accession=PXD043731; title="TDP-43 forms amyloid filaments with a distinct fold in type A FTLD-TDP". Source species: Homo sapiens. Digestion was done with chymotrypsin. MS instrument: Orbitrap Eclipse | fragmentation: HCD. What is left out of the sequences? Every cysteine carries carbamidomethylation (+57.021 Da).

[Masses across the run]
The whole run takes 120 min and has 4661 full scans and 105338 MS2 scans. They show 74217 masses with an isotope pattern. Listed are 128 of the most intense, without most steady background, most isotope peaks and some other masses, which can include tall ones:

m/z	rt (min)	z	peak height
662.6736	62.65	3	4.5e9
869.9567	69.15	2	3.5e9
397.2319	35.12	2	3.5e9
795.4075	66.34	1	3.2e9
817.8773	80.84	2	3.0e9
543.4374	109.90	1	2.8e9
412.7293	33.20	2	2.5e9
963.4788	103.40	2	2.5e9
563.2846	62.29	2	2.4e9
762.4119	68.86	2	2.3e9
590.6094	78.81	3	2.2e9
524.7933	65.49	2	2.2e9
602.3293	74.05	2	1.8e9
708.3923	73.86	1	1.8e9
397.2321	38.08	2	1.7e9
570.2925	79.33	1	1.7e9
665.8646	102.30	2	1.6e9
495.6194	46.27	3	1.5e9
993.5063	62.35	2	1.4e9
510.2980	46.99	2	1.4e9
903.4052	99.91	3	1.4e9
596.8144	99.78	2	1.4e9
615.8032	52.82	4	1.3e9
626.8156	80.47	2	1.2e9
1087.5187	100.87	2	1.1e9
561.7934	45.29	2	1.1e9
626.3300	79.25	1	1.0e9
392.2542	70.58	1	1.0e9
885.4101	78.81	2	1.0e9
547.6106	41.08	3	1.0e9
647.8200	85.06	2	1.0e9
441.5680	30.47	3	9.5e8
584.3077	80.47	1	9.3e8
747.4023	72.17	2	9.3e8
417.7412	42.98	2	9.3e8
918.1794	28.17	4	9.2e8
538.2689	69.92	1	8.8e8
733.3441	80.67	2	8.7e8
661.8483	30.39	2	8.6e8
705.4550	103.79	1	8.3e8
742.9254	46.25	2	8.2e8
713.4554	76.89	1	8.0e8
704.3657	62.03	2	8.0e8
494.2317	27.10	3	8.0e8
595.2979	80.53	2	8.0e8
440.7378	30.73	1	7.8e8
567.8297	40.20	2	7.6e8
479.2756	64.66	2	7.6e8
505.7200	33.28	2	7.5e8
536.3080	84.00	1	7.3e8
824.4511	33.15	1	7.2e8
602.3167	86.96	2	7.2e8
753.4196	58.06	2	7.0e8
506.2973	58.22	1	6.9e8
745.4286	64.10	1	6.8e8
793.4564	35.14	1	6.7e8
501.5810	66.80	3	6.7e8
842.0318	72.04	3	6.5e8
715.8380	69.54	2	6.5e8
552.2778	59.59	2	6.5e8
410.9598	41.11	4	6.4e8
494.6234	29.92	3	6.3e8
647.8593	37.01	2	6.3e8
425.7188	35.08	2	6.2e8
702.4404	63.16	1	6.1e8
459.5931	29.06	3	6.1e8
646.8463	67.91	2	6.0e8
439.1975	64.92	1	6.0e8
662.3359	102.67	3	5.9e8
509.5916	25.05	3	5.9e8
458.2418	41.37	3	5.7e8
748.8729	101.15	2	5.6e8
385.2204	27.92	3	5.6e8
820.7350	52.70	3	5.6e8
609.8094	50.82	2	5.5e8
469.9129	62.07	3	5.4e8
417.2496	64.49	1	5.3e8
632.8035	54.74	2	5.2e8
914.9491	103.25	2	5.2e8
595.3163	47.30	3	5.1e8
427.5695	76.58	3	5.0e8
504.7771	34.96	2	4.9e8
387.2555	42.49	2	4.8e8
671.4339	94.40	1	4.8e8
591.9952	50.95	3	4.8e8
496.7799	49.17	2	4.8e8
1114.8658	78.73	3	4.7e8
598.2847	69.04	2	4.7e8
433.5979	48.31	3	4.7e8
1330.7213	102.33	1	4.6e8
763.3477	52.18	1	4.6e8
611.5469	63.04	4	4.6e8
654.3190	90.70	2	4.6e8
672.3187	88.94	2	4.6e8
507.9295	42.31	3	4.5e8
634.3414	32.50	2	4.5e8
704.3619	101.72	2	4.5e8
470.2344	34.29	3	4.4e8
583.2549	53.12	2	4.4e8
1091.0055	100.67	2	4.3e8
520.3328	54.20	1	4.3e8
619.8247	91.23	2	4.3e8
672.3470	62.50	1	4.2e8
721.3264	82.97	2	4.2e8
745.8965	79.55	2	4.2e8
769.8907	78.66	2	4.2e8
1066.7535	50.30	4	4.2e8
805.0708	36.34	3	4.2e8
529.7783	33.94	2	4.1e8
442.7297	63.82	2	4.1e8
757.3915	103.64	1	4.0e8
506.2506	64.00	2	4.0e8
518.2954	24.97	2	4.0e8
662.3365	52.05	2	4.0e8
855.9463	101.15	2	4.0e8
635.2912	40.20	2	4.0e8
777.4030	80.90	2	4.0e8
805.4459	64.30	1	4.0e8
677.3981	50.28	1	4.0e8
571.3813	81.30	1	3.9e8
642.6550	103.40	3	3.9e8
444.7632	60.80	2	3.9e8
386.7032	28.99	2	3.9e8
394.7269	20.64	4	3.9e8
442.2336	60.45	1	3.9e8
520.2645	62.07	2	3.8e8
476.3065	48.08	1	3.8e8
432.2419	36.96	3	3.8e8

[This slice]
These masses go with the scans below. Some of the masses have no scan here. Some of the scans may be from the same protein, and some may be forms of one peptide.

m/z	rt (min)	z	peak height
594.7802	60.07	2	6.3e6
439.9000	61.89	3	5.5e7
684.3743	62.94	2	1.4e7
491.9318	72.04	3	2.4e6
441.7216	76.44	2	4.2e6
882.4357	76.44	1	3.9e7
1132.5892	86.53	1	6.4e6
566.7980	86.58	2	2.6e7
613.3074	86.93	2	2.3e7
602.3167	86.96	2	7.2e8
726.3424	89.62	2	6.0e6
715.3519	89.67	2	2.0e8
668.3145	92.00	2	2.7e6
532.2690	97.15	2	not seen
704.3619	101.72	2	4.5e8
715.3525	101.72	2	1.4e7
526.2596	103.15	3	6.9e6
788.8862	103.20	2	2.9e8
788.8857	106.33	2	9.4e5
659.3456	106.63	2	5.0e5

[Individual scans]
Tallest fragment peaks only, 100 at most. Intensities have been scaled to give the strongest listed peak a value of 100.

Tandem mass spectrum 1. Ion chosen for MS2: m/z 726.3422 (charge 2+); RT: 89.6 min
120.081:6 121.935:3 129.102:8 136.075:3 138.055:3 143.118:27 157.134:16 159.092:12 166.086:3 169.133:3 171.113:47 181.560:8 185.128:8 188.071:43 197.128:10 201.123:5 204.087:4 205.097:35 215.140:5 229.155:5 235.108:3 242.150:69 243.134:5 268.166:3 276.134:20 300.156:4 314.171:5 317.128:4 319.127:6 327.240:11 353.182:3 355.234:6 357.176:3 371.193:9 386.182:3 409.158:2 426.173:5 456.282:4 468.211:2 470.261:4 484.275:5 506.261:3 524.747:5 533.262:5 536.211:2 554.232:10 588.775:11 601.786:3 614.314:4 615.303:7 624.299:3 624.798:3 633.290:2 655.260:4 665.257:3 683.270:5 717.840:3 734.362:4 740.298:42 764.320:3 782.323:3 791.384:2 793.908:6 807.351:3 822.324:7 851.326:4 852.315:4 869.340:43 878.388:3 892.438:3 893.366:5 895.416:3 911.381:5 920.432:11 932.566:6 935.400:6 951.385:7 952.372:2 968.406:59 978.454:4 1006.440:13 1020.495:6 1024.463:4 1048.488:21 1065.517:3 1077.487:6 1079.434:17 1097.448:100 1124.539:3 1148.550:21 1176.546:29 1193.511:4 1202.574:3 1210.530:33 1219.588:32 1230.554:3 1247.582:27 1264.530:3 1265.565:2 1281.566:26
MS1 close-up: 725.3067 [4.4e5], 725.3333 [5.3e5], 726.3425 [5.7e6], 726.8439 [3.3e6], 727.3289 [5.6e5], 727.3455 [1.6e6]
Proposed sequence: GLAIEVEGEQQAW with a sodium ion in place of a proton (+21.982 Da); the site is not settled
Est. probability: 0.90
Ions assigned: y1+ 205.097; y2+ 276.134; y7+ 869.340; y8+ 968.406; y9+ 1097.448; y10+ 1210.530; y11+ 1281.566; b2+ 171.113; b3+ 242.150; b4+ 355.234; b5+ 484.275; b7+ 734.362; b8+ 791.384; b9+ 920.432; b10+ 1048.488; b11+ 1176.546; b12+ 1247.582; y3-H2O+ 386.182; y7-H2O+ 851.326; y7-NH3+ 852.315; y8-NH3+ 951.385; y9-H2O+ 1079.434; y10-NH3+ 1193.511; y11-NH3+ 1264.530; b12-NH3+ 1230.554; a2+ 143.118; a4+ 327.240; a5+ 456.282; a9+ 892.438; a10+ 1020.495; a11+ 1148.550; a12+ 1219.588; internal-LA-CO 157.134; internal-LA 185.128; internal-IE-CO 215.140; internal-IE 243.134; internal-AIE 314.171; imm. W 159.092

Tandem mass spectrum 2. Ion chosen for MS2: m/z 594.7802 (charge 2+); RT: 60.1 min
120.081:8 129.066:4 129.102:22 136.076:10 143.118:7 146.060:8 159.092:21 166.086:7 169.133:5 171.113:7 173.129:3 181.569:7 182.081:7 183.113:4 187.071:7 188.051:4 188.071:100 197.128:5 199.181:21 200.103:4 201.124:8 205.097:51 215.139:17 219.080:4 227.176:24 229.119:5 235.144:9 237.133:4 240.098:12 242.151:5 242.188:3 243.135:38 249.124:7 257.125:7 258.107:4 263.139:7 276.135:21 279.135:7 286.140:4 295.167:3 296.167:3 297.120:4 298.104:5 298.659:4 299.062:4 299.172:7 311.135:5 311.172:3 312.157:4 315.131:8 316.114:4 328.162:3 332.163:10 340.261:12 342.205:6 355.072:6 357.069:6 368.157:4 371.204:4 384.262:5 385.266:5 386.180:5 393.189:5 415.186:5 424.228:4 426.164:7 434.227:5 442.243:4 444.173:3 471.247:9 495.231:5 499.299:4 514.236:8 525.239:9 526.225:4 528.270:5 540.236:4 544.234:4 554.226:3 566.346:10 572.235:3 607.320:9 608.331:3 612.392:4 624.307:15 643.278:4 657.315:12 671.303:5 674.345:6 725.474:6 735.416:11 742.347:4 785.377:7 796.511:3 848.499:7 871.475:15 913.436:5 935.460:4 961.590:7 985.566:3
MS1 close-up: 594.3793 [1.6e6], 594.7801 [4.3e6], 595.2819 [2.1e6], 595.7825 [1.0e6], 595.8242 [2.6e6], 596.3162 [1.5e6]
Relative to scan 1, this peptide measures about 263.12 Da lighter. Shared peaks include that scan's y1+ and y2+. Shifted by that mass: that scan's b7+ to 471.247 (b4+ here), b8+ to 528.270 (b5+ here), b9+ to 657.315 (b6+ here), b10+ to 785.377 (b7+ here), b11+ to 913.436 (b8+ here).
Proposed sequence: IEVEGEQQAW
Est. probability: 0.99
Ions assigned: y1+ 205.097; y2+ 276.135; b2+ 243.135; b3+ 342.205; b4+ 471.247; b5+ 528.270; b6+ 657.315; b7+ 785.377; b8+ 913.436; y5-H2O+ 643.278; a2+ 215.139; internal-VEG 286.140; internal-GEQ-H2O 297.120; internal-EGE-H2O 298.104; internal-GEQ 315.131; internal-EGE 316.114; internal-QQA 328.162; internal-EVEG 415.186; internal-EGEQ 444.173; imm. W 159.092

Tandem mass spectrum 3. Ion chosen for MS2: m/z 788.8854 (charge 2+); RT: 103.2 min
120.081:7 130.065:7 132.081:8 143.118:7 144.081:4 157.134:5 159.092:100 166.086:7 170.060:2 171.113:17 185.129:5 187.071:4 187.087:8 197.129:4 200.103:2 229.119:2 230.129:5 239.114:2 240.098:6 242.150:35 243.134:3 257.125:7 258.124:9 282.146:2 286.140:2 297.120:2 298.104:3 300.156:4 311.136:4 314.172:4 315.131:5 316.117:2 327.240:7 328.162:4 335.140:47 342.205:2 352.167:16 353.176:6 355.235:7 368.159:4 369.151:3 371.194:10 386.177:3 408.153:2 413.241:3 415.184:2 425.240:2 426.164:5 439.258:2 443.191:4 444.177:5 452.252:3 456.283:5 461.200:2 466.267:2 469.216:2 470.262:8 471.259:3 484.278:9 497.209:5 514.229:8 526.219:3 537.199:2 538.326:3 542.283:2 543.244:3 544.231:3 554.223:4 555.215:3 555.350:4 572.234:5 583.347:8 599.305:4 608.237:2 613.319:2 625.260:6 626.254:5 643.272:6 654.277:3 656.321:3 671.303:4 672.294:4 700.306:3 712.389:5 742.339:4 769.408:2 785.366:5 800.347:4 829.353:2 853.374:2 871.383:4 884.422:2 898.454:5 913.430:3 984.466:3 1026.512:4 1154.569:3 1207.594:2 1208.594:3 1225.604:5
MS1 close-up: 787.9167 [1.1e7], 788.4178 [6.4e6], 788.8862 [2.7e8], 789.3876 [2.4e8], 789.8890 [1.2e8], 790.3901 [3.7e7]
Relative to scan 1, this peptide measures about 125.09 Da heavier. Shared peaks include that scan's b2+, b3+, b4+ and b5+.
Proposed sequence: GLAIEVEGEQQAWF
Est. probability: 0.99
Ions assigned: y1+ 166.086; y2+ 352.167; b2+ 171.113; b3+ 242.150; b4+ 355.235; b5+ 484.278; b6+ 583.347; b7+ 712.389; b8+ 769.408; b9+ 898.454; b10+ 1026.512; b11+ 1154.569; b12+ 1225.604; b5-H2O+ 466.267; b12-H2O+ 1207.594; a2+ 143.118; a4+ 327.240; a5+ 456.283; a6+ 555.350; internal-LA-CO 157.134; internal-LA 185.129; internal-EG 187.071; internal-QA 200.103; internal-EV 229.119; internal-AW-CO 230.129; internal-IE 243.134; internal-QQ 257.125; internal-AW 258.124; internal-VEG 286.140; internal-GEQ-H2O 297.120; internal-EGE-H2O 298.104; internal-AIE 314.172; internal-GEQ 315.131; internal-EGE 316.117; internal-QQA 328.162; internal-IEV 342.205; internal-AIEV 413.241; internal-EVEG 415.184; internal-GEQQ 443.191; imm. F 120.081; imm. W 159.092; b12-H2O+ isotope 1208.594

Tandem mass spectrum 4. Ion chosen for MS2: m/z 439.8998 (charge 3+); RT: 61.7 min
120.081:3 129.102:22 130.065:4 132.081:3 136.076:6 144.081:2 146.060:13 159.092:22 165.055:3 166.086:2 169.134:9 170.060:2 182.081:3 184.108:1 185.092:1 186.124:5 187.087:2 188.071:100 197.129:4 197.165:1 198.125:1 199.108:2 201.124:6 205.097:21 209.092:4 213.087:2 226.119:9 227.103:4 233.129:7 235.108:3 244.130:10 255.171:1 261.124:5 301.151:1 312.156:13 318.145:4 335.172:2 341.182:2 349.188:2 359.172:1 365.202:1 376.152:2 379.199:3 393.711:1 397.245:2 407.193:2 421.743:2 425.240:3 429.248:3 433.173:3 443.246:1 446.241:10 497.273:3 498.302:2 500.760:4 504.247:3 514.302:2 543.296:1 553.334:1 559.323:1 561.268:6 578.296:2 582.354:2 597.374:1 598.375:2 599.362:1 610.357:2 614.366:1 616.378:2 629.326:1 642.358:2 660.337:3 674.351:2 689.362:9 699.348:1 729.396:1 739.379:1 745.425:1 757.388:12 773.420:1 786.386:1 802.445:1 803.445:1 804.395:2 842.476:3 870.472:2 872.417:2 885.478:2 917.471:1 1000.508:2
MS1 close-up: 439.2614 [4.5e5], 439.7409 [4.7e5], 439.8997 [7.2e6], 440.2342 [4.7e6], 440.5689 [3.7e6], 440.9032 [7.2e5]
Proposed sequence: KDPYGKPVDIW
Est. probability: 0.50
Other candidates: KDPYGKPVDLW (0.50)
Ions assigned, assuming the first: y1+ 205.097; y5+ 629.326; b2+ 244.130; b3+ 341.182; b4+ 504.247; b5+ 561.268; b6+ 689.362; b7++ 393.711; b8+ 885.478; b8++ 443.246; b9+ 1000.508; b9++ 500.760; y1-H2O+ 187.087; b2-H2O+ 226.119; b2-NH3+ 227.103; internal-PVD 312.156; internal-PYG 318.145; internal-YGK 349.188; internal-DPY 376.152; internal-PVDI 425.240; internal-DPYG 433.173; internal-PYGK 446.241; internal-PYGKP 543.296; internal-PYGKPV 642.358; imm. Y 136.076; imm. W 159.092

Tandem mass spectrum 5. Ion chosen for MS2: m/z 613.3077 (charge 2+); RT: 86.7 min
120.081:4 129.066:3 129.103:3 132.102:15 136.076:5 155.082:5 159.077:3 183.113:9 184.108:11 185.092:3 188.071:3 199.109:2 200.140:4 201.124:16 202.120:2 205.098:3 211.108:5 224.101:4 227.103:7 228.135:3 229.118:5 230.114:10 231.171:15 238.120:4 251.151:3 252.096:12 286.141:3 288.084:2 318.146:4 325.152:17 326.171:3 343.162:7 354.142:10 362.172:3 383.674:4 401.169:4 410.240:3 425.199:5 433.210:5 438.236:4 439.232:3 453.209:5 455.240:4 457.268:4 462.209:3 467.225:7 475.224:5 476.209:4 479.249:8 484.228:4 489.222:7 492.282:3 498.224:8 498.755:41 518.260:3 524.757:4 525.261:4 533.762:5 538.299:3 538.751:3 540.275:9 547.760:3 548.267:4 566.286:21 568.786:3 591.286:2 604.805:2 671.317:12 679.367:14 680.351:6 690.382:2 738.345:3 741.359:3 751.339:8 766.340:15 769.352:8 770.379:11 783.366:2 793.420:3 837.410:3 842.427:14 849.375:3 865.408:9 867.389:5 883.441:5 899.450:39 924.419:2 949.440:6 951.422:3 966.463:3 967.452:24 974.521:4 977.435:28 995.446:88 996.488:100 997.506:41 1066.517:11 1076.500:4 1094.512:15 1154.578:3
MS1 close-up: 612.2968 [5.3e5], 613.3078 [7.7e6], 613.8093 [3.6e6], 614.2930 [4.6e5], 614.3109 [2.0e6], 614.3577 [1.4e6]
Proposed sequence: AGTPGYLSPEVL with a sodium ion in place of a proton (+21.982 Da); the site is not settled
Est. probability: 0.90
Ions assigned: y1+ 132.102; y2+ 231.171; y4+ 479.249; y5+ 566.286; y6+ 679.367; y7+ 842.427; y8+ 899.450; y11+ 1154.578; b2+ 129.066; b3+ 230.114; b10+ 995.446; b11+ 1094.512; y5-H2O+ 548.267; b10-H2O+ 977.435; b11-H2O+ 1076.500; a3+ 202.120; a10+ 967.452; a11+ 1066.517; internal-PG 155.082; internal-GT 159.077; internal-LS-H2O 183.113; internal-SP 185.092; internal-TP 199.109; internal-LS 201.124; internal-PGY 318.146; internal-PGYLS 518.260; imm. Y 136.076

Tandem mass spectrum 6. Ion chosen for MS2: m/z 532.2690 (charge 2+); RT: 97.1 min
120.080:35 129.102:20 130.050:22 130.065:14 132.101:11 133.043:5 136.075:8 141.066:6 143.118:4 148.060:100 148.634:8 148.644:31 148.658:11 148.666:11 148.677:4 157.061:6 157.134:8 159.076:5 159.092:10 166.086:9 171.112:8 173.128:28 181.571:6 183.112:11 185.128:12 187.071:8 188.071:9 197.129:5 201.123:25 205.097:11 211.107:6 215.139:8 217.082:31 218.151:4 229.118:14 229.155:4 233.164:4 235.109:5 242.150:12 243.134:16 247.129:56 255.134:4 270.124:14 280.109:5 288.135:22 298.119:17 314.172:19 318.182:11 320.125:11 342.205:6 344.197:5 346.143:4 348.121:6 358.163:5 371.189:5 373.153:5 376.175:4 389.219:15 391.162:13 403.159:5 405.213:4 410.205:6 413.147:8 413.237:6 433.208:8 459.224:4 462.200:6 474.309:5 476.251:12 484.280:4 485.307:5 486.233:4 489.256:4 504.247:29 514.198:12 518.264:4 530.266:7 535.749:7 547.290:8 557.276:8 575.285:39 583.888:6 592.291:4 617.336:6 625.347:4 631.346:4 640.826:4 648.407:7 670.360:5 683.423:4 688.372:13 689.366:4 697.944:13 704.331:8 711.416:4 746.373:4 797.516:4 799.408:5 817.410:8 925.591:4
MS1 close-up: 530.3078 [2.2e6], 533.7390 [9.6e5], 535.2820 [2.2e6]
Proposed sequence: ADFGLAIEVE
Est. probability: 0.99
Ions assigned: y1+ 148.060; y2+ 247.129; y3+ 376.175; y4+ 489.256; b2+ 187.071; b4+ 391.162; b5+ 504.247; b6+ 575.285; b7+ 688.372; b8+ 817.410; y1-H2O+ 130.050; y2-H2O+ 229.118; y3-H2O+ 358.163; b4-H2O+ 373.153; b5-H2O+ 486.233; b6-H2O+ 557.276; b7-H2O+ 670.360; b8-H2O+ 799.408; a2+ 159.076; a5+ 476.251; a6+ 547.290; internal-GLA 242.150; internal-AIE 314.172; internal-FGL 318.182; internal-DFG 320.125; internal-IEV 342.205; internal-FGLA 389.219; internal-AIEV 413.237; internal-DFGL 433.208; imm. F 120.080

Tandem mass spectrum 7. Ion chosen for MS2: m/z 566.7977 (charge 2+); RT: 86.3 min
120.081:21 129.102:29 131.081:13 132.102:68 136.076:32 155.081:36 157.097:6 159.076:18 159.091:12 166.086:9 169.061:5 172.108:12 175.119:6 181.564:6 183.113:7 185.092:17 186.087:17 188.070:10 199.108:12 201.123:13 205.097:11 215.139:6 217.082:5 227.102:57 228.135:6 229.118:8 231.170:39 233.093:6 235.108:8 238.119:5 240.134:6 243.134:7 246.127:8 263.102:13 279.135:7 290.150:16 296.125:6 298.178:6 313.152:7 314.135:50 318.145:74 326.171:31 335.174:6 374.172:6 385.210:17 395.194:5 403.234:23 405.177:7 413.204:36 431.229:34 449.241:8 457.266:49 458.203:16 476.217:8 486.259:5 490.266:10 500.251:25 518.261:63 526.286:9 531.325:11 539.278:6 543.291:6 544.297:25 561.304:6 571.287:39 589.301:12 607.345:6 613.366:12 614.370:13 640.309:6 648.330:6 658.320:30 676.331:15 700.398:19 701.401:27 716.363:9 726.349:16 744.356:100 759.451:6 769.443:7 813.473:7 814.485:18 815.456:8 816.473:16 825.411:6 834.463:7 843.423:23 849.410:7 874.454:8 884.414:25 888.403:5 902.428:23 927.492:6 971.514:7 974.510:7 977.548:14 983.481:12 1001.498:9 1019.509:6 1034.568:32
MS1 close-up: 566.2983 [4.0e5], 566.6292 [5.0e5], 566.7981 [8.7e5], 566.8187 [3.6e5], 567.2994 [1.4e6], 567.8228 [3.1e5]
Against scan 5, this peptide measures about 93.02 Da lighter. Shared peaks include that scan's y1+ and y2+. Moved by the same mass: scan 5's b10+ to 902.428 (b9+ here), b11+ to 1001.498 (b10+ here).
Proposed sequence: GTPGYLSPEVL
Est. probability: 0.95
Ions assigned: y1+ 132.102; y2+ 231.170; y4+ 457.266; y5+ 544.297; y9+ 974.510; b2+ 159.076; b4+ 313.152; b5+ 476.217; b6+ 589.301; b7+ 676.331; b9+ 902.428; b10+ 1001.498; y5-H2O+ 526.286; b3-H2O+ 238.119; b5-H2O+ 458.203; b6-H2O+ 571.287; b7-H2O+ 658.320; b9-H2O+ 884.414; b10-H2O+ 983.481; a2+ 131.081; a3+ 228.135; a6+ 561.304; internal-SPE-H2O 296.125; internal-LSP 298.178; internal-SPE 314.135; internal-PGY 318.145; internal-PEV 326.171; internal-SPEV 413.204; internal-PGYL 431.229; internal-PGYLS 518.261; imm. Y 136.076

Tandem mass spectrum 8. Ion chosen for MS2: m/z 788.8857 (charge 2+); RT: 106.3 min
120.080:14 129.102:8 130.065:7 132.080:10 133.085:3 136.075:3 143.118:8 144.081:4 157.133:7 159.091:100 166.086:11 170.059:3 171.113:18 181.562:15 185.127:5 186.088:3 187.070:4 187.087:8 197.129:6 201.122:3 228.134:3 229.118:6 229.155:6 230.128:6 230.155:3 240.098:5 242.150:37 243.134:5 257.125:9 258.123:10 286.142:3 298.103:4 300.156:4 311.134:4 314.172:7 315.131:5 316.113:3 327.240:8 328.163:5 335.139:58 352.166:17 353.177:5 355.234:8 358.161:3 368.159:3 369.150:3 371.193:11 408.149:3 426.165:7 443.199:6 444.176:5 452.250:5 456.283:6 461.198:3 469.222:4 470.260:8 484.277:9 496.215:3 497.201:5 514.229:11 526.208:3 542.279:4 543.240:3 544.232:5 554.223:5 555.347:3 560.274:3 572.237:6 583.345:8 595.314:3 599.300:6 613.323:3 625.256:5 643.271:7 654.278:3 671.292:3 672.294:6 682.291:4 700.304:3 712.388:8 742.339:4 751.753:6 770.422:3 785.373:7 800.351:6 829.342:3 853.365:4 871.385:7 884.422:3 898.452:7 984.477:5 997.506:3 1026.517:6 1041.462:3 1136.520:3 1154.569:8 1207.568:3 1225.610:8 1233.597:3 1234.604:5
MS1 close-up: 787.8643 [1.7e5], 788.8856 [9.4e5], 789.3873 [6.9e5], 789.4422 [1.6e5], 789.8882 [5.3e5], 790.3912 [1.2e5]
Same precursor as scan 3, but 3 min later. Shared peaks include that scan's b6+, b7+, b9+, b10+, b11+, b12+, y1+ and y2+.
Proposed sequence: GLAIEVEGEQQAWF
Est. probability: 0.99
Ions assigned: y1+ 166.086; y2+ 352.166; b2+ 171.113; b3+ 242.150; b4+ 355.234; b5+ 484.277; b6+ 583.345; b7+ 712.388; b9+ 898.452; b10+ 1026.517; b11+ 1154.569; b12+ 1225.610; a2+ 143.118; a4+ 327.240; a5+ 456.283; a6+ 555.347; internal-VEG 286.142; internal-EGE-H2O 298.103; internal-AIE 314.172; internal-GEQ 315.131; internal-EGE 316.113; internal-QQA 328.163; internal-EVE 358.161; internal-EGEQ 444.176; imm. F 120.080; imm. W 159.091

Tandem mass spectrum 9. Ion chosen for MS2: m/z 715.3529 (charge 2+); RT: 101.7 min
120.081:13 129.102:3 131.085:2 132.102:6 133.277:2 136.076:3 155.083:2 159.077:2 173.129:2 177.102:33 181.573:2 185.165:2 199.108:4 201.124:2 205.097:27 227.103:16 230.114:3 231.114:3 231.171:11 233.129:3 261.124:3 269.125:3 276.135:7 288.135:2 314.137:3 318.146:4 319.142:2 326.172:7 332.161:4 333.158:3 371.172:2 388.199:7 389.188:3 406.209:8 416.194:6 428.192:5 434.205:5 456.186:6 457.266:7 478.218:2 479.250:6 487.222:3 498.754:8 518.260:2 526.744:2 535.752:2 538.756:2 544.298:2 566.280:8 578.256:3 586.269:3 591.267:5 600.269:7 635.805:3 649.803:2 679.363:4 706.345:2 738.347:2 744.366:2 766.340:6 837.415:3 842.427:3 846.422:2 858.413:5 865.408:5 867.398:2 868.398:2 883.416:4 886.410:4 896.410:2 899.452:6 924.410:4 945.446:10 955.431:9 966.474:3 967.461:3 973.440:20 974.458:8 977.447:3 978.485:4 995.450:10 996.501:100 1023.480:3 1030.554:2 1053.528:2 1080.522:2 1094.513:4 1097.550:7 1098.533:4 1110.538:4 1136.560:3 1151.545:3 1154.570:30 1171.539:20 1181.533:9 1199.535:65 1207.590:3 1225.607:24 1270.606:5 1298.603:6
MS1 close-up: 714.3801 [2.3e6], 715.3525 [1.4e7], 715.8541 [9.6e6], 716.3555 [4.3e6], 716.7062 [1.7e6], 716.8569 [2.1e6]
Proposed sequence: unknown

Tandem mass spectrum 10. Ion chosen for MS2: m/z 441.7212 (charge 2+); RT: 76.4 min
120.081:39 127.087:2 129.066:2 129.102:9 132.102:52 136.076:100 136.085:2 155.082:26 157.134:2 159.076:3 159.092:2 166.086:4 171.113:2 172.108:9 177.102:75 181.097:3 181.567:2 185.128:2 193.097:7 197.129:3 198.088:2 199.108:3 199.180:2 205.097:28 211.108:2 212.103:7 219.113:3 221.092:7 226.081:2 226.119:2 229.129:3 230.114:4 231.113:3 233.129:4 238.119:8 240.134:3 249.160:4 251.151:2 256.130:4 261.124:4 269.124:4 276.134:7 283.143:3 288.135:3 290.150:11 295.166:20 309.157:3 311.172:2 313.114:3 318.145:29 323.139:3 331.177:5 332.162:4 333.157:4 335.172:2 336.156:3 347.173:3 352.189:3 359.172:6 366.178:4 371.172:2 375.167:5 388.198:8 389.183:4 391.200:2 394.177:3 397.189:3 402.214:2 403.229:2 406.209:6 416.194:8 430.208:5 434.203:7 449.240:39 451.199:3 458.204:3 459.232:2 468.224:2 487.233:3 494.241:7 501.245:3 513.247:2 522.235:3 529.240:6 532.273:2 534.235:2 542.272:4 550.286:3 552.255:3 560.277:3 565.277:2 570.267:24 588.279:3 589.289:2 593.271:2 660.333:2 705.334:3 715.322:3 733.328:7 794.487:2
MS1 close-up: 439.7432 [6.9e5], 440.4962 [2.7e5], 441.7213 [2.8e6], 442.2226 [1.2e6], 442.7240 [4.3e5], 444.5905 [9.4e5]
Proposed sequence: GFAGTPGYL
Est. probability: 0.99
Ions assigned: y1+ 132.102; y2+ 295.166; y3+ 352.189; y4+ 449.240; y5+ 550.286; b2+ 205.097; b3+ 276.134; b4+ 333.157; b5+ 434.203; b7+ 588.279; y5-H2O+ 532.273; y7-H2O+ 660.333; b5-H2O+ 416.194; b6-H2O+ 513.247; b7-H2O+ 570.267; b8-H2O+ 733.328; a2+ 177.102; a5+ 406.209; internal-PG-CO 127.087; internal-AG 129.066; internal-PG 155.082; internal-GT 159.076; internal-TP-CO 171.113; internal-TP-H2O 181.097; internal-GY-CO 193.097; internal-TP 199.108; internal-AGT-H2O 212.103; internal-FA 219.113; internal-GY 221.092; internal-AGT 230.114; internal-GTP-H2O 238.119; internal-GTP 256.130; internal-PGY 318.145; imm. F 120.081; imm. Y 136.076

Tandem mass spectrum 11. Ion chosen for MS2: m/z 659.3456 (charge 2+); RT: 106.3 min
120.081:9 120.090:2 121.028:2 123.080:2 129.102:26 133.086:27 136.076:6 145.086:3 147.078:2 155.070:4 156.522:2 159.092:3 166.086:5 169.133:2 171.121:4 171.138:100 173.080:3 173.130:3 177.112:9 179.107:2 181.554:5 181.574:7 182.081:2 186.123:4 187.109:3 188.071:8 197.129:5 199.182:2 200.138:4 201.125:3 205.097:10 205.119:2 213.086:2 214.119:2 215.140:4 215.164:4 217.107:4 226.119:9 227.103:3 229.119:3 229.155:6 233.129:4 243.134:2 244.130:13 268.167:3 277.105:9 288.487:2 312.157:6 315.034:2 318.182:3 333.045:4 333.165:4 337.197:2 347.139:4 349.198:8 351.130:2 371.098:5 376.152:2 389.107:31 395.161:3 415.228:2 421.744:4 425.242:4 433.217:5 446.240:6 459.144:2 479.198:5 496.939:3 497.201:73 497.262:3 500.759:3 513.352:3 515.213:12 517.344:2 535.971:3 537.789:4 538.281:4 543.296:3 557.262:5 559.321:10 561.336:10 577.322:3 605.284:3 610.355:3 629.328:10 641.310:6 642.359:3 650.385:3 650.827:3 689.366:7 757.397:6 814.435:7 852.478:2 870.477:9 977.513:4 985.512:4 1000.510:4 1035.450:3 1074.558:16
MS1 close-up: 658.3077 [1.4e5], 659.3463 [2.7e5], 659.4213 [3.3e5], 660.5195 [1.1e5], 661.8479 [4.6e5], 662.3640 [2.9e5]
Proposed sequence: KDPYGKPVDIW
Est. probability: 0.50
Other candidates: KDPYGKPVDLW (0.50)
Ions assigned, assuming the first: y1+ 205.097; y2+ 318.182; y5+ 629.328; y7+ 814.435; y8+ 977.513; y9+ 1074.558; y9++ 537.789; b2+ 244.130; b6+ 689.366; b9+ 1000.510; b9++ 500.759; b2-H2O+ 226.119; b2-NH3+ 227.103; precursor-NH3++ 650.827; imm. Y 136.076; imm. W 159.092

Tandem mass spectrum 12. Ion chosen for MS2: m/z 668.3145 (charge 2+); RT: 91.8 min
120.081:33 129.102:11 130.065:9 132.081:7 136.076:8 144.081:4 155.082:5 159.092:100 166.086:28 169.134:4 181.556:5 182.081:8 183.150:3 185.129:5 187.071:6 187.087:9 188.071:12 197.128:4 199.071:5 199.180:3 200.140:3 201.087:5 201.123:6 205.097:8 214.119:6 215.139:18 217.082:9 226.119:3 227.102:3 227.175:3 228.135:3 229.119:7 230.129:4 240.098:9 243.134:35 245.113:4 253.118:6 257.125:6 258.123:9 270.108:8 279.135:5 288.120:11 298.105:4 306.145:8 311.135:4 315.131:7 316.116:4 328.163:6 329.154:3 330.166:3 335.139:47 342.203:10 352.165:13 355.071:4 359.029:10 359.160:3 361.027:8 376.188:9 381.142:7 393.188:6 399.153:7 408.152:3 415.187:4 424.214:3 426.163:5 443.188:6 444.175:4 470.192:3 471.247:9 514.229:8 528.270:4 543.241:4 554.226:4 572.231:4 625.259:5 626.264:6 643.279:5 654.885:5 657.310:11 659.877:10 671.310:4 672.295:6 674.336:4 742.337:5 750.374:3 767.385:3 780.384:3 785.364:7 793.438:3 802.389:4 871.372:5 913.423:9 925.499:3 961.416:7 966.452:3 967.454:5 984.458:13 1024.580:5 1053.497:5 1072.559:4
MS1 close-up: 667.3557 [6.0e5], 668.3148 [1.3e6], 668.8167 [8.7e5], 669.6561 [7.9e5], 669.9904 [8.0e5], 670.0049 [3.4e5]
Relative to scan 2, the neutral mass is about 147.07 Da heavier. The peaks in common include scan 2's b2+, b3+, b4+, b5+, b6+, b7+ and b8+. Moved by the same mass: that scan's y1+ to 352.165 (y2+ here).
Proposed sequence: IEVEGEQQAWF
Est. probability: 0.99
Ions assigned: y1+ 166.086; y2+ 352.165; b2+ 243.134; b3+ 342.203; b4+ 471.247; b5+ 528.270; b6+ 657.310; b7+ 785.364; b8+ 913.423; b9+ 984.458; b9-H2O+ 966.452; b9-NH3+ 967.454; a2+ 215.139; internal-EGE-H2O 298.105; internal-GEQ 315.131; internal-EGE 316.116; internal-QQA 328.163; internal-GEQQ 443.188; internal-EGEQ 444.175; imm. F 120.081; imm. W 159.092

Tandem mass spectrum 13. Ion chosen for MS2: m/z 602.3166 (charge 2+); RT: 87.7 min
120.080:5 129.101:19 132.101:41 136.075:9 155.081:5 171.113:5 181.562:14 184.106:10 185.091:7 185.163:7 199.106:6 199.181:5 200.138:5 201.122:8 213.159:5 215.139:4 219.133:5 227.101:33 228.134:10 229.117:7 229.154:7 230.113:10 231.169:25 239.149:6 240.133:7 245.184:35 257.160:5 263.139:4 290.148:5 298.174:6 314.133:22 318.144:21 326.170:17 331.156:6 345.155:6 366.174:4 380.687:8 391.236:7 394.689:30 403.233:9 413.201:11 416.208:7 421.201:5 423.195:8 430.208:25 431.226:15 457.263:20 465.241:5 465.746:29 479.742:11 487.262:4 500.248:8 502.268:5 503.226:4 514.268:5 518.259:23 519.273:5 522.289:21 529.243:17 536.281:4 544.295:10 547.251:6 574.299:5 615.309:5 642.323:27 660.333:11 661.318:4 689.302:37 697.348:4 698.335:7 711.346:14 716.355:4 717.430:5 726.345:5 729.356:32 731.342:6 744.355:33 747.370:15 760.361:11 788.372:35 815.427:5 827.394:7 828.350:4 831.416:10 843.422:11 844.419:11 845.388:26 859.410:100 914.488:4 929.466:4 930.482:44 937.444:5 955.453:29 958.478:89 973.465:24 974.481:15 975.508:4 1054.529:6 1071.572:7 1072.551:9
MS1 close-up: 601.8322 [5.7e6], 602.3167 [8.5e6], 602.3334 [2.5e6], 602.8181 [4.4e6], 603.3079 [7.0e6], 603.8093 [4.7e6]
Against scan 5, the neutral mass is about 21.98 Da lighter. Shared peaks include scan 5's b3+, y1+ and y2+. Shifted by that mass: scan 5's b10+ to 973.465, b11+ to 1072.551, y4+ to 457.263, y5+ to 544.295.
Proposed sequence: AGTPGYLSPEVL
Est. probability: 0.99
Ions assigned: y1+ 132.101; y2+ 231.169; y4+ 457.263; y5+ 544.295; b3+ 230.113; b6+ 547.251; b7+ 660.333; b8+ 747.370; b9+ 844.419; b10+ 973.465; b11+ 1072.551; y2-H2O+ 213.159; b5-H2O+ 366.174; b6-H2O+ 529.243; b7-H2O+ 642.323; b8-H2O+ 729.356; b10-H2O+ 955.453; b11-H2O+ 1054.529; internal-LSP 298.174; internal-SPE 314.133; internal-PGY 318.144; internal-PEV 326.170; internal-SPEV 413.201; internal-PGYL 431.226; internal-PGYLS 518.259; internal-PGYLSP 615.309; imm. Y 136.075

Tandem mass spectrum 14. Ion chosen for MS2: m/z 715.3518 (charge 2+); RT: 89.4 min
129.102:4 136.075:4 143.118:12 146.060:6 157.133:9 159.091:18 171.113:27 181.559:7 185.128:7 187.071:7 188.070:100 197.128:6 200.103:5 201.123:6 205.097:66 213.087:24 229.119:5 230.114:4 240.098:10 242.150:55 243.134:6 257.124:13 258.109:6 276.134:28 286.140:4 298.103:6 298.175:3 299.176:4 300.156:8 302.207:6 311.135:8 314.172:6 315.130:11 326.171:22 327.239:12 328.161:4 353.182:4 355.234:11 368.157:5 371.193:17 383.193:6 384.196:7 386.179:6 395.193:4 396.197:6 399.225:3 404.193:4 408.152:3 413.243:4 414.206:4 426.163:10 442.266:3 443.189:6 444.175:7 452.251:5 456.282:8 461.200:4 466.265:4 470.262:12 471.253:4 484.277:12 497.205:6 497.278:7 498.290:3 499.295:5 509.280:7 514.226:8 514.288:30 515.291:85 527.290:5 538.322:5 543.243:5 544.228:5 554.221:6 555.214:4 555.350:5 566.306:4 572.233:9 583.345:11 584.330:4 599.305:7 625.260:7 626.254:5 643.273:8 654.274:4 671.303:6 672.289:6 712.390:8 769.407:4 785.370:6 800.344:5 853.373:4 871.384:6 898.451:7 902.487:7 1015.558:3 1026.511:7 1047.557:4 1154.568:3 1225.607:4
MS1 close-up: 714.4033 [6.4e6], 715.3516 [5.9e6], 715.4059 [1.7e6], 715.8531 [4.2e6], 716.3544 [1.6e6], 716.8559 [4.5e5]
Compared with scan 1, this peptide measures about 21.98 Da lighter. The peaks in common include that scan's b2+, b3+, b4+, b5+, y1+ and y2+. Shifted by that mass: that scan's b7+ to 712.390, b8+ to 769.407, b9+ to 898.451, b10+ to 1026.511, b11+ to 1154.568.
Proposed sequence: GLAIEVEGEQQAW
Est. probability: 0.99
Ions assigned: y1+ 205.097; y2+ 276.134; y3+ 404.193; b2+ 171.113; b3+ 242.150; b4+ 355.234; b5+ 484.277; b6+ 583.345; b7+ 712.390; b8+ 769.407; b9+ 898.451; b10+ 1026.511; b11+ 1154.568; b12+ 1225.607; b5-H2O+ 466.265; a2+ 143.118; a4+ 327.239; a5+ 456.282; a6+ 555.350; internal-VEG 286.140; internal-AIE 314.172; internal-GEQ 315.130; internal-QQA 328.161; internal-AIEV 413.243; internal-GEQQ 443.189; internal-EGEQ 444.175; imm. W 159.091

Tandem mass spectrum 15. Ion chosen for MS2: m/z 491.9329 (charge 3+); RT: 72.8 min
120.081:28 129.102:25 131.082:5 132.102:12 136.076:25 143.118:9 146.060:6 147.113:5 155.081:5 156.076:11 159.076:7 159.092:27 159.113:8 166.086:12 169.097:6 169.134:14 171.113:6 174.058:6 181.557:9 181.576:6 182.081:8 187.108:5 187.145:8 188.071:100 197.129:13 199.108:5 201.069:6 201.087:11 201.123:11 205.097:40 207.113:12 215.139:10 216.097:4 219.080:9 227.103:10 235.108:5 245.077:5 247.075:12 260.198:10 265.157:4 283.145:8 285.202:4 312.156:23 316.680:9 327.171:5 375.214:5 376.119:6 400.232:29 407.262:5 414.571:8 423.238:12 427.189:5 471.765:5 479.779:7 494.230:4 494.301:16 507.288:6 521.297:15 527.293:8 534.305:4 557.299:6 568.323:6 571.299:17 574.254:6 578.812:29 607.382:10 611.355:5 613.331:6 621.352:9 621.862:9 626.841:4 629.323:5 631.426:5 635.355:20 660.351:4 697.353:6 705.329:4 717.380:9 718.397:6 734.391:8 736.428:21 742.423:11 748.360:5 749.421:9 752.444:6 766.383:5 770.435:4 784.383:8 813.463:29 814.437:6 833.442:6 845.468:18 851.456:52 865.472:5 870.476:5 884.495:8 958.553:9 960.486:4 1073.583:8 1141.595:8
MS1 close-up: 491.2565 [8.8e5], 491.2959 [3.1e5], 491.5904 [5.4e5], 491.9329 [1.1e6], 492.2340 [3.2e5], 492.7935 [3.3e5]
Proposed sequence: RKDPYGKPVDIW
Est. probability: 0.50
Other candidates: RKDPYGKPVDLW (0.50)
Ions assigned, assuming the first: y1+ 205.097; b2+ 285.202; b3+ 400.232; b5+ 660.351; b6+ 717.380; b7+ 845.468; b7++ 423.238; b8++ 471.765; b9++ 521.297; b10++ 578.812; b11++ 635.355; y8-NH3+ 960.486; b11-NH3++ 626.841; internal-PVD 312.156; imm. Y 136.076; imm. W 159.092

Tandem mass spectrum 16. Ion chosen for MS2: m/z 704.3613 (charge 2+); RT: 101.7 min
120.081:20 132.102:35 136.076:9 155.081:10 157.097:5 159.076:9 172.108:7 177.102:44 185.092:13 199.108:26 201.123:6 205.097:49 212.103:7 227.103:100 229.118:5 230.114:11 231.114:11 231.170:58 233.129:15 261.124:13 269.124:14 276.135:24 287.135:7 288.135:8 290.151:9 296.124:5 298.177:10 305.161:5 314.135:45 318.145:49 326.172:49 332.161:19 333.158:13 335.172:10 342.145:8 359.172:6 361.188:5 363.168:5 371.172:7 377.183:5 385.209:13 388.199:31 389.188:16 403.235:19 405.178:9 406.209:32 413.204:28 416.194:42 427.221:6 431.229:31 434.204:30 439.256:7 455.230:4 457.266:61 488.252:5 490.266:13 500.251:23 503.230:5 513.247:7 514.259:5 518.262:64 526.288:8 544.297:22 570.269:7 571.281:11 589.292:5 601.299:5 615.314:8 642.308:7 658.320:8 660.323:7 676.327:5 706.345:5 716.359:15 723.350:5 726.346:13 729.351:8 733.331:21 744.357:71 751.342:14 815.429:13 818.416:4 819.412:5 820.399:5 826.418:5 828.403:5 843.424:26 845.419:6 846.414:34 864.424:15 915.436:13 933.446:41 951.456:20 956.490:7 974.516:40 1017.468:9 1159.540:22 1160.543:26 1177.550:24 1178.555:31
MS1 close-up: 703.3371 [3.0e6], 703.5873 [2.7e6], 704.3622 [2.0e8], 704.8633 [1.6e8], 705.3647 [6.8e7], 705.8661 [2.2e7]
Relative to scan 13, this peptide measures about 204.09 Da heavier. The peaks in common include scan 13's y1+, y2+, y4+ and y5+. Moved by the same mass: that scan's b3+ to 434.204 (b5+ here), b6+ to 751.342 (b8+ here), b7+ to 864.424 (b9+ here), b8+ to 951.456 (b10+ here), b10+ to 1177.550 (b12+ here).
Proposed sequence: GFAGTPGYLSPEVL
Est. probability: 0.99
Ions assigned: y1+ 132.102; y2+ 231.170; y4+ 457.266; y5+ 544.297; y9+ 974.516; b2+ 205.097; b3+ 276.135; b4+ 333.158; b5+ 434.204; b8+ 751.342; b9+ 864.424; b10+ 951.456; b12+ 1177.550; y4-H2O+ 439.256; y5-H2O+ 526.288; b5-H2O+ 416.194; b6-H2O+ 513.247; b7-H2O+ 570.269; b8-H2O+ 733.331; b9-H2O+ 846.414; b10-H2O+ 933.446; b12-H2O+ 1159.540; a2+ 177.102; a4+ 305.161; a5+ 406.209; a8+ 723.350; internal-AGT-H2O 212.103; internal-AGT 230.114; internal-SPE-H2O 296.124; internal-LSP 298.177; internal-SPE 314.135; internal-PGY 318.145; internal-PEV 326.172; internal-FAGT 377.183; internal-SPEV 413.204; internal-LSPE 427.221; internal-PGYL 431.229; internal-PGYLS 518.262; internal-PGYLSP 615.314; imm. F 120.081; imm. Y 136.076; b12-H2O+ isotope 1160.543; b12+ isotope 1178.555

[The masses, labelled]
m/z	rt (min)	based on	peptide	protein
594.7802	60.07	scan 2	IEVEGEQQAW	CAMK2A
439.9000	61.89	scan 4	KDPYGKPVDIW (I or L uncertain)	CAMK2A (or a close relative)
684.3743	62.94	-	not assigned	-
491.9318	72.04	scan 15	RKDPYGKPVDIW (I or L uncertain)	CAMK2A (or a close relative)
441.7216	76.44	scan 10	GFAGTPGYL	CAMK2A (or a close relative)
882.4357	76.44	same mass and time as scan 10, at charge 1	GFAGTPGYL	CAMK2A (or a close relative)
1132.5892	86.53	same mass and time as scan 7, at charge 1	GTPGYLSPEVL	CAMK2A (or a close relative)
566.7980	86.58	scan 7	GTPGYLSPEVL	CAMK2A (or a close relative)
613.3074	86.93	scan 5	AGTPGYLSPEVL with a sodium ion in place of a proton (+21.982 Da); the site is not settled	CAMK2A (or a close relative)
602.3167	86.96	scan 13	AGTPGYLSPEVL	CAMK2A (or a close relative)
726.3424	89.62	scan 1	GLAIEVEGEQQAW plus a sodium ion in place of a proton (+21.982 Da), site not determined	CAMK2A
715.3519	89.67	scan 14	GLAIEVEGEQQAW	CAMK2A
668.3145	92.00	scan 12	IEVEGEQQAWF	CAMK2A
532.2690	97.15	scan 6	ADFGLAIEVE	CAMK2A
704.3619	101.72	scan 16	GFAGTPGYLSPEVL	CAMK2A (or a close relative)
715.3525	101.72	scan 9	not assigned	-
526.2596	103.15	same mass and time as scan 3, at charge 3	GLAIEVEGEQQAWF	CAMK2A
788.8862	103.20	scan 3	GLAIEVEGEQQAWF	CAMK2A
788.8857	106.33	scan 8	GLAIEVEGEQQAWF	CAMK2A
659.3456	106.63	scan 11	KDPYGKPVDIW (I or L uncertain)	CAMK2A (or a close relative)

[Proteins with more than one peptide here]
- Scans 1, 2, 3, 4, 5, 6, 7, 8, 10, 11, 12, 13, 14, 15 and 16: 11 peptides of Calcium/calmodulin-dependent protein kinase type II subunit alpha (CAMK2A, Q9UQM7). These scans cover residues 155-197 of its 478 residues. 6 of the peptides could also come from a close relative.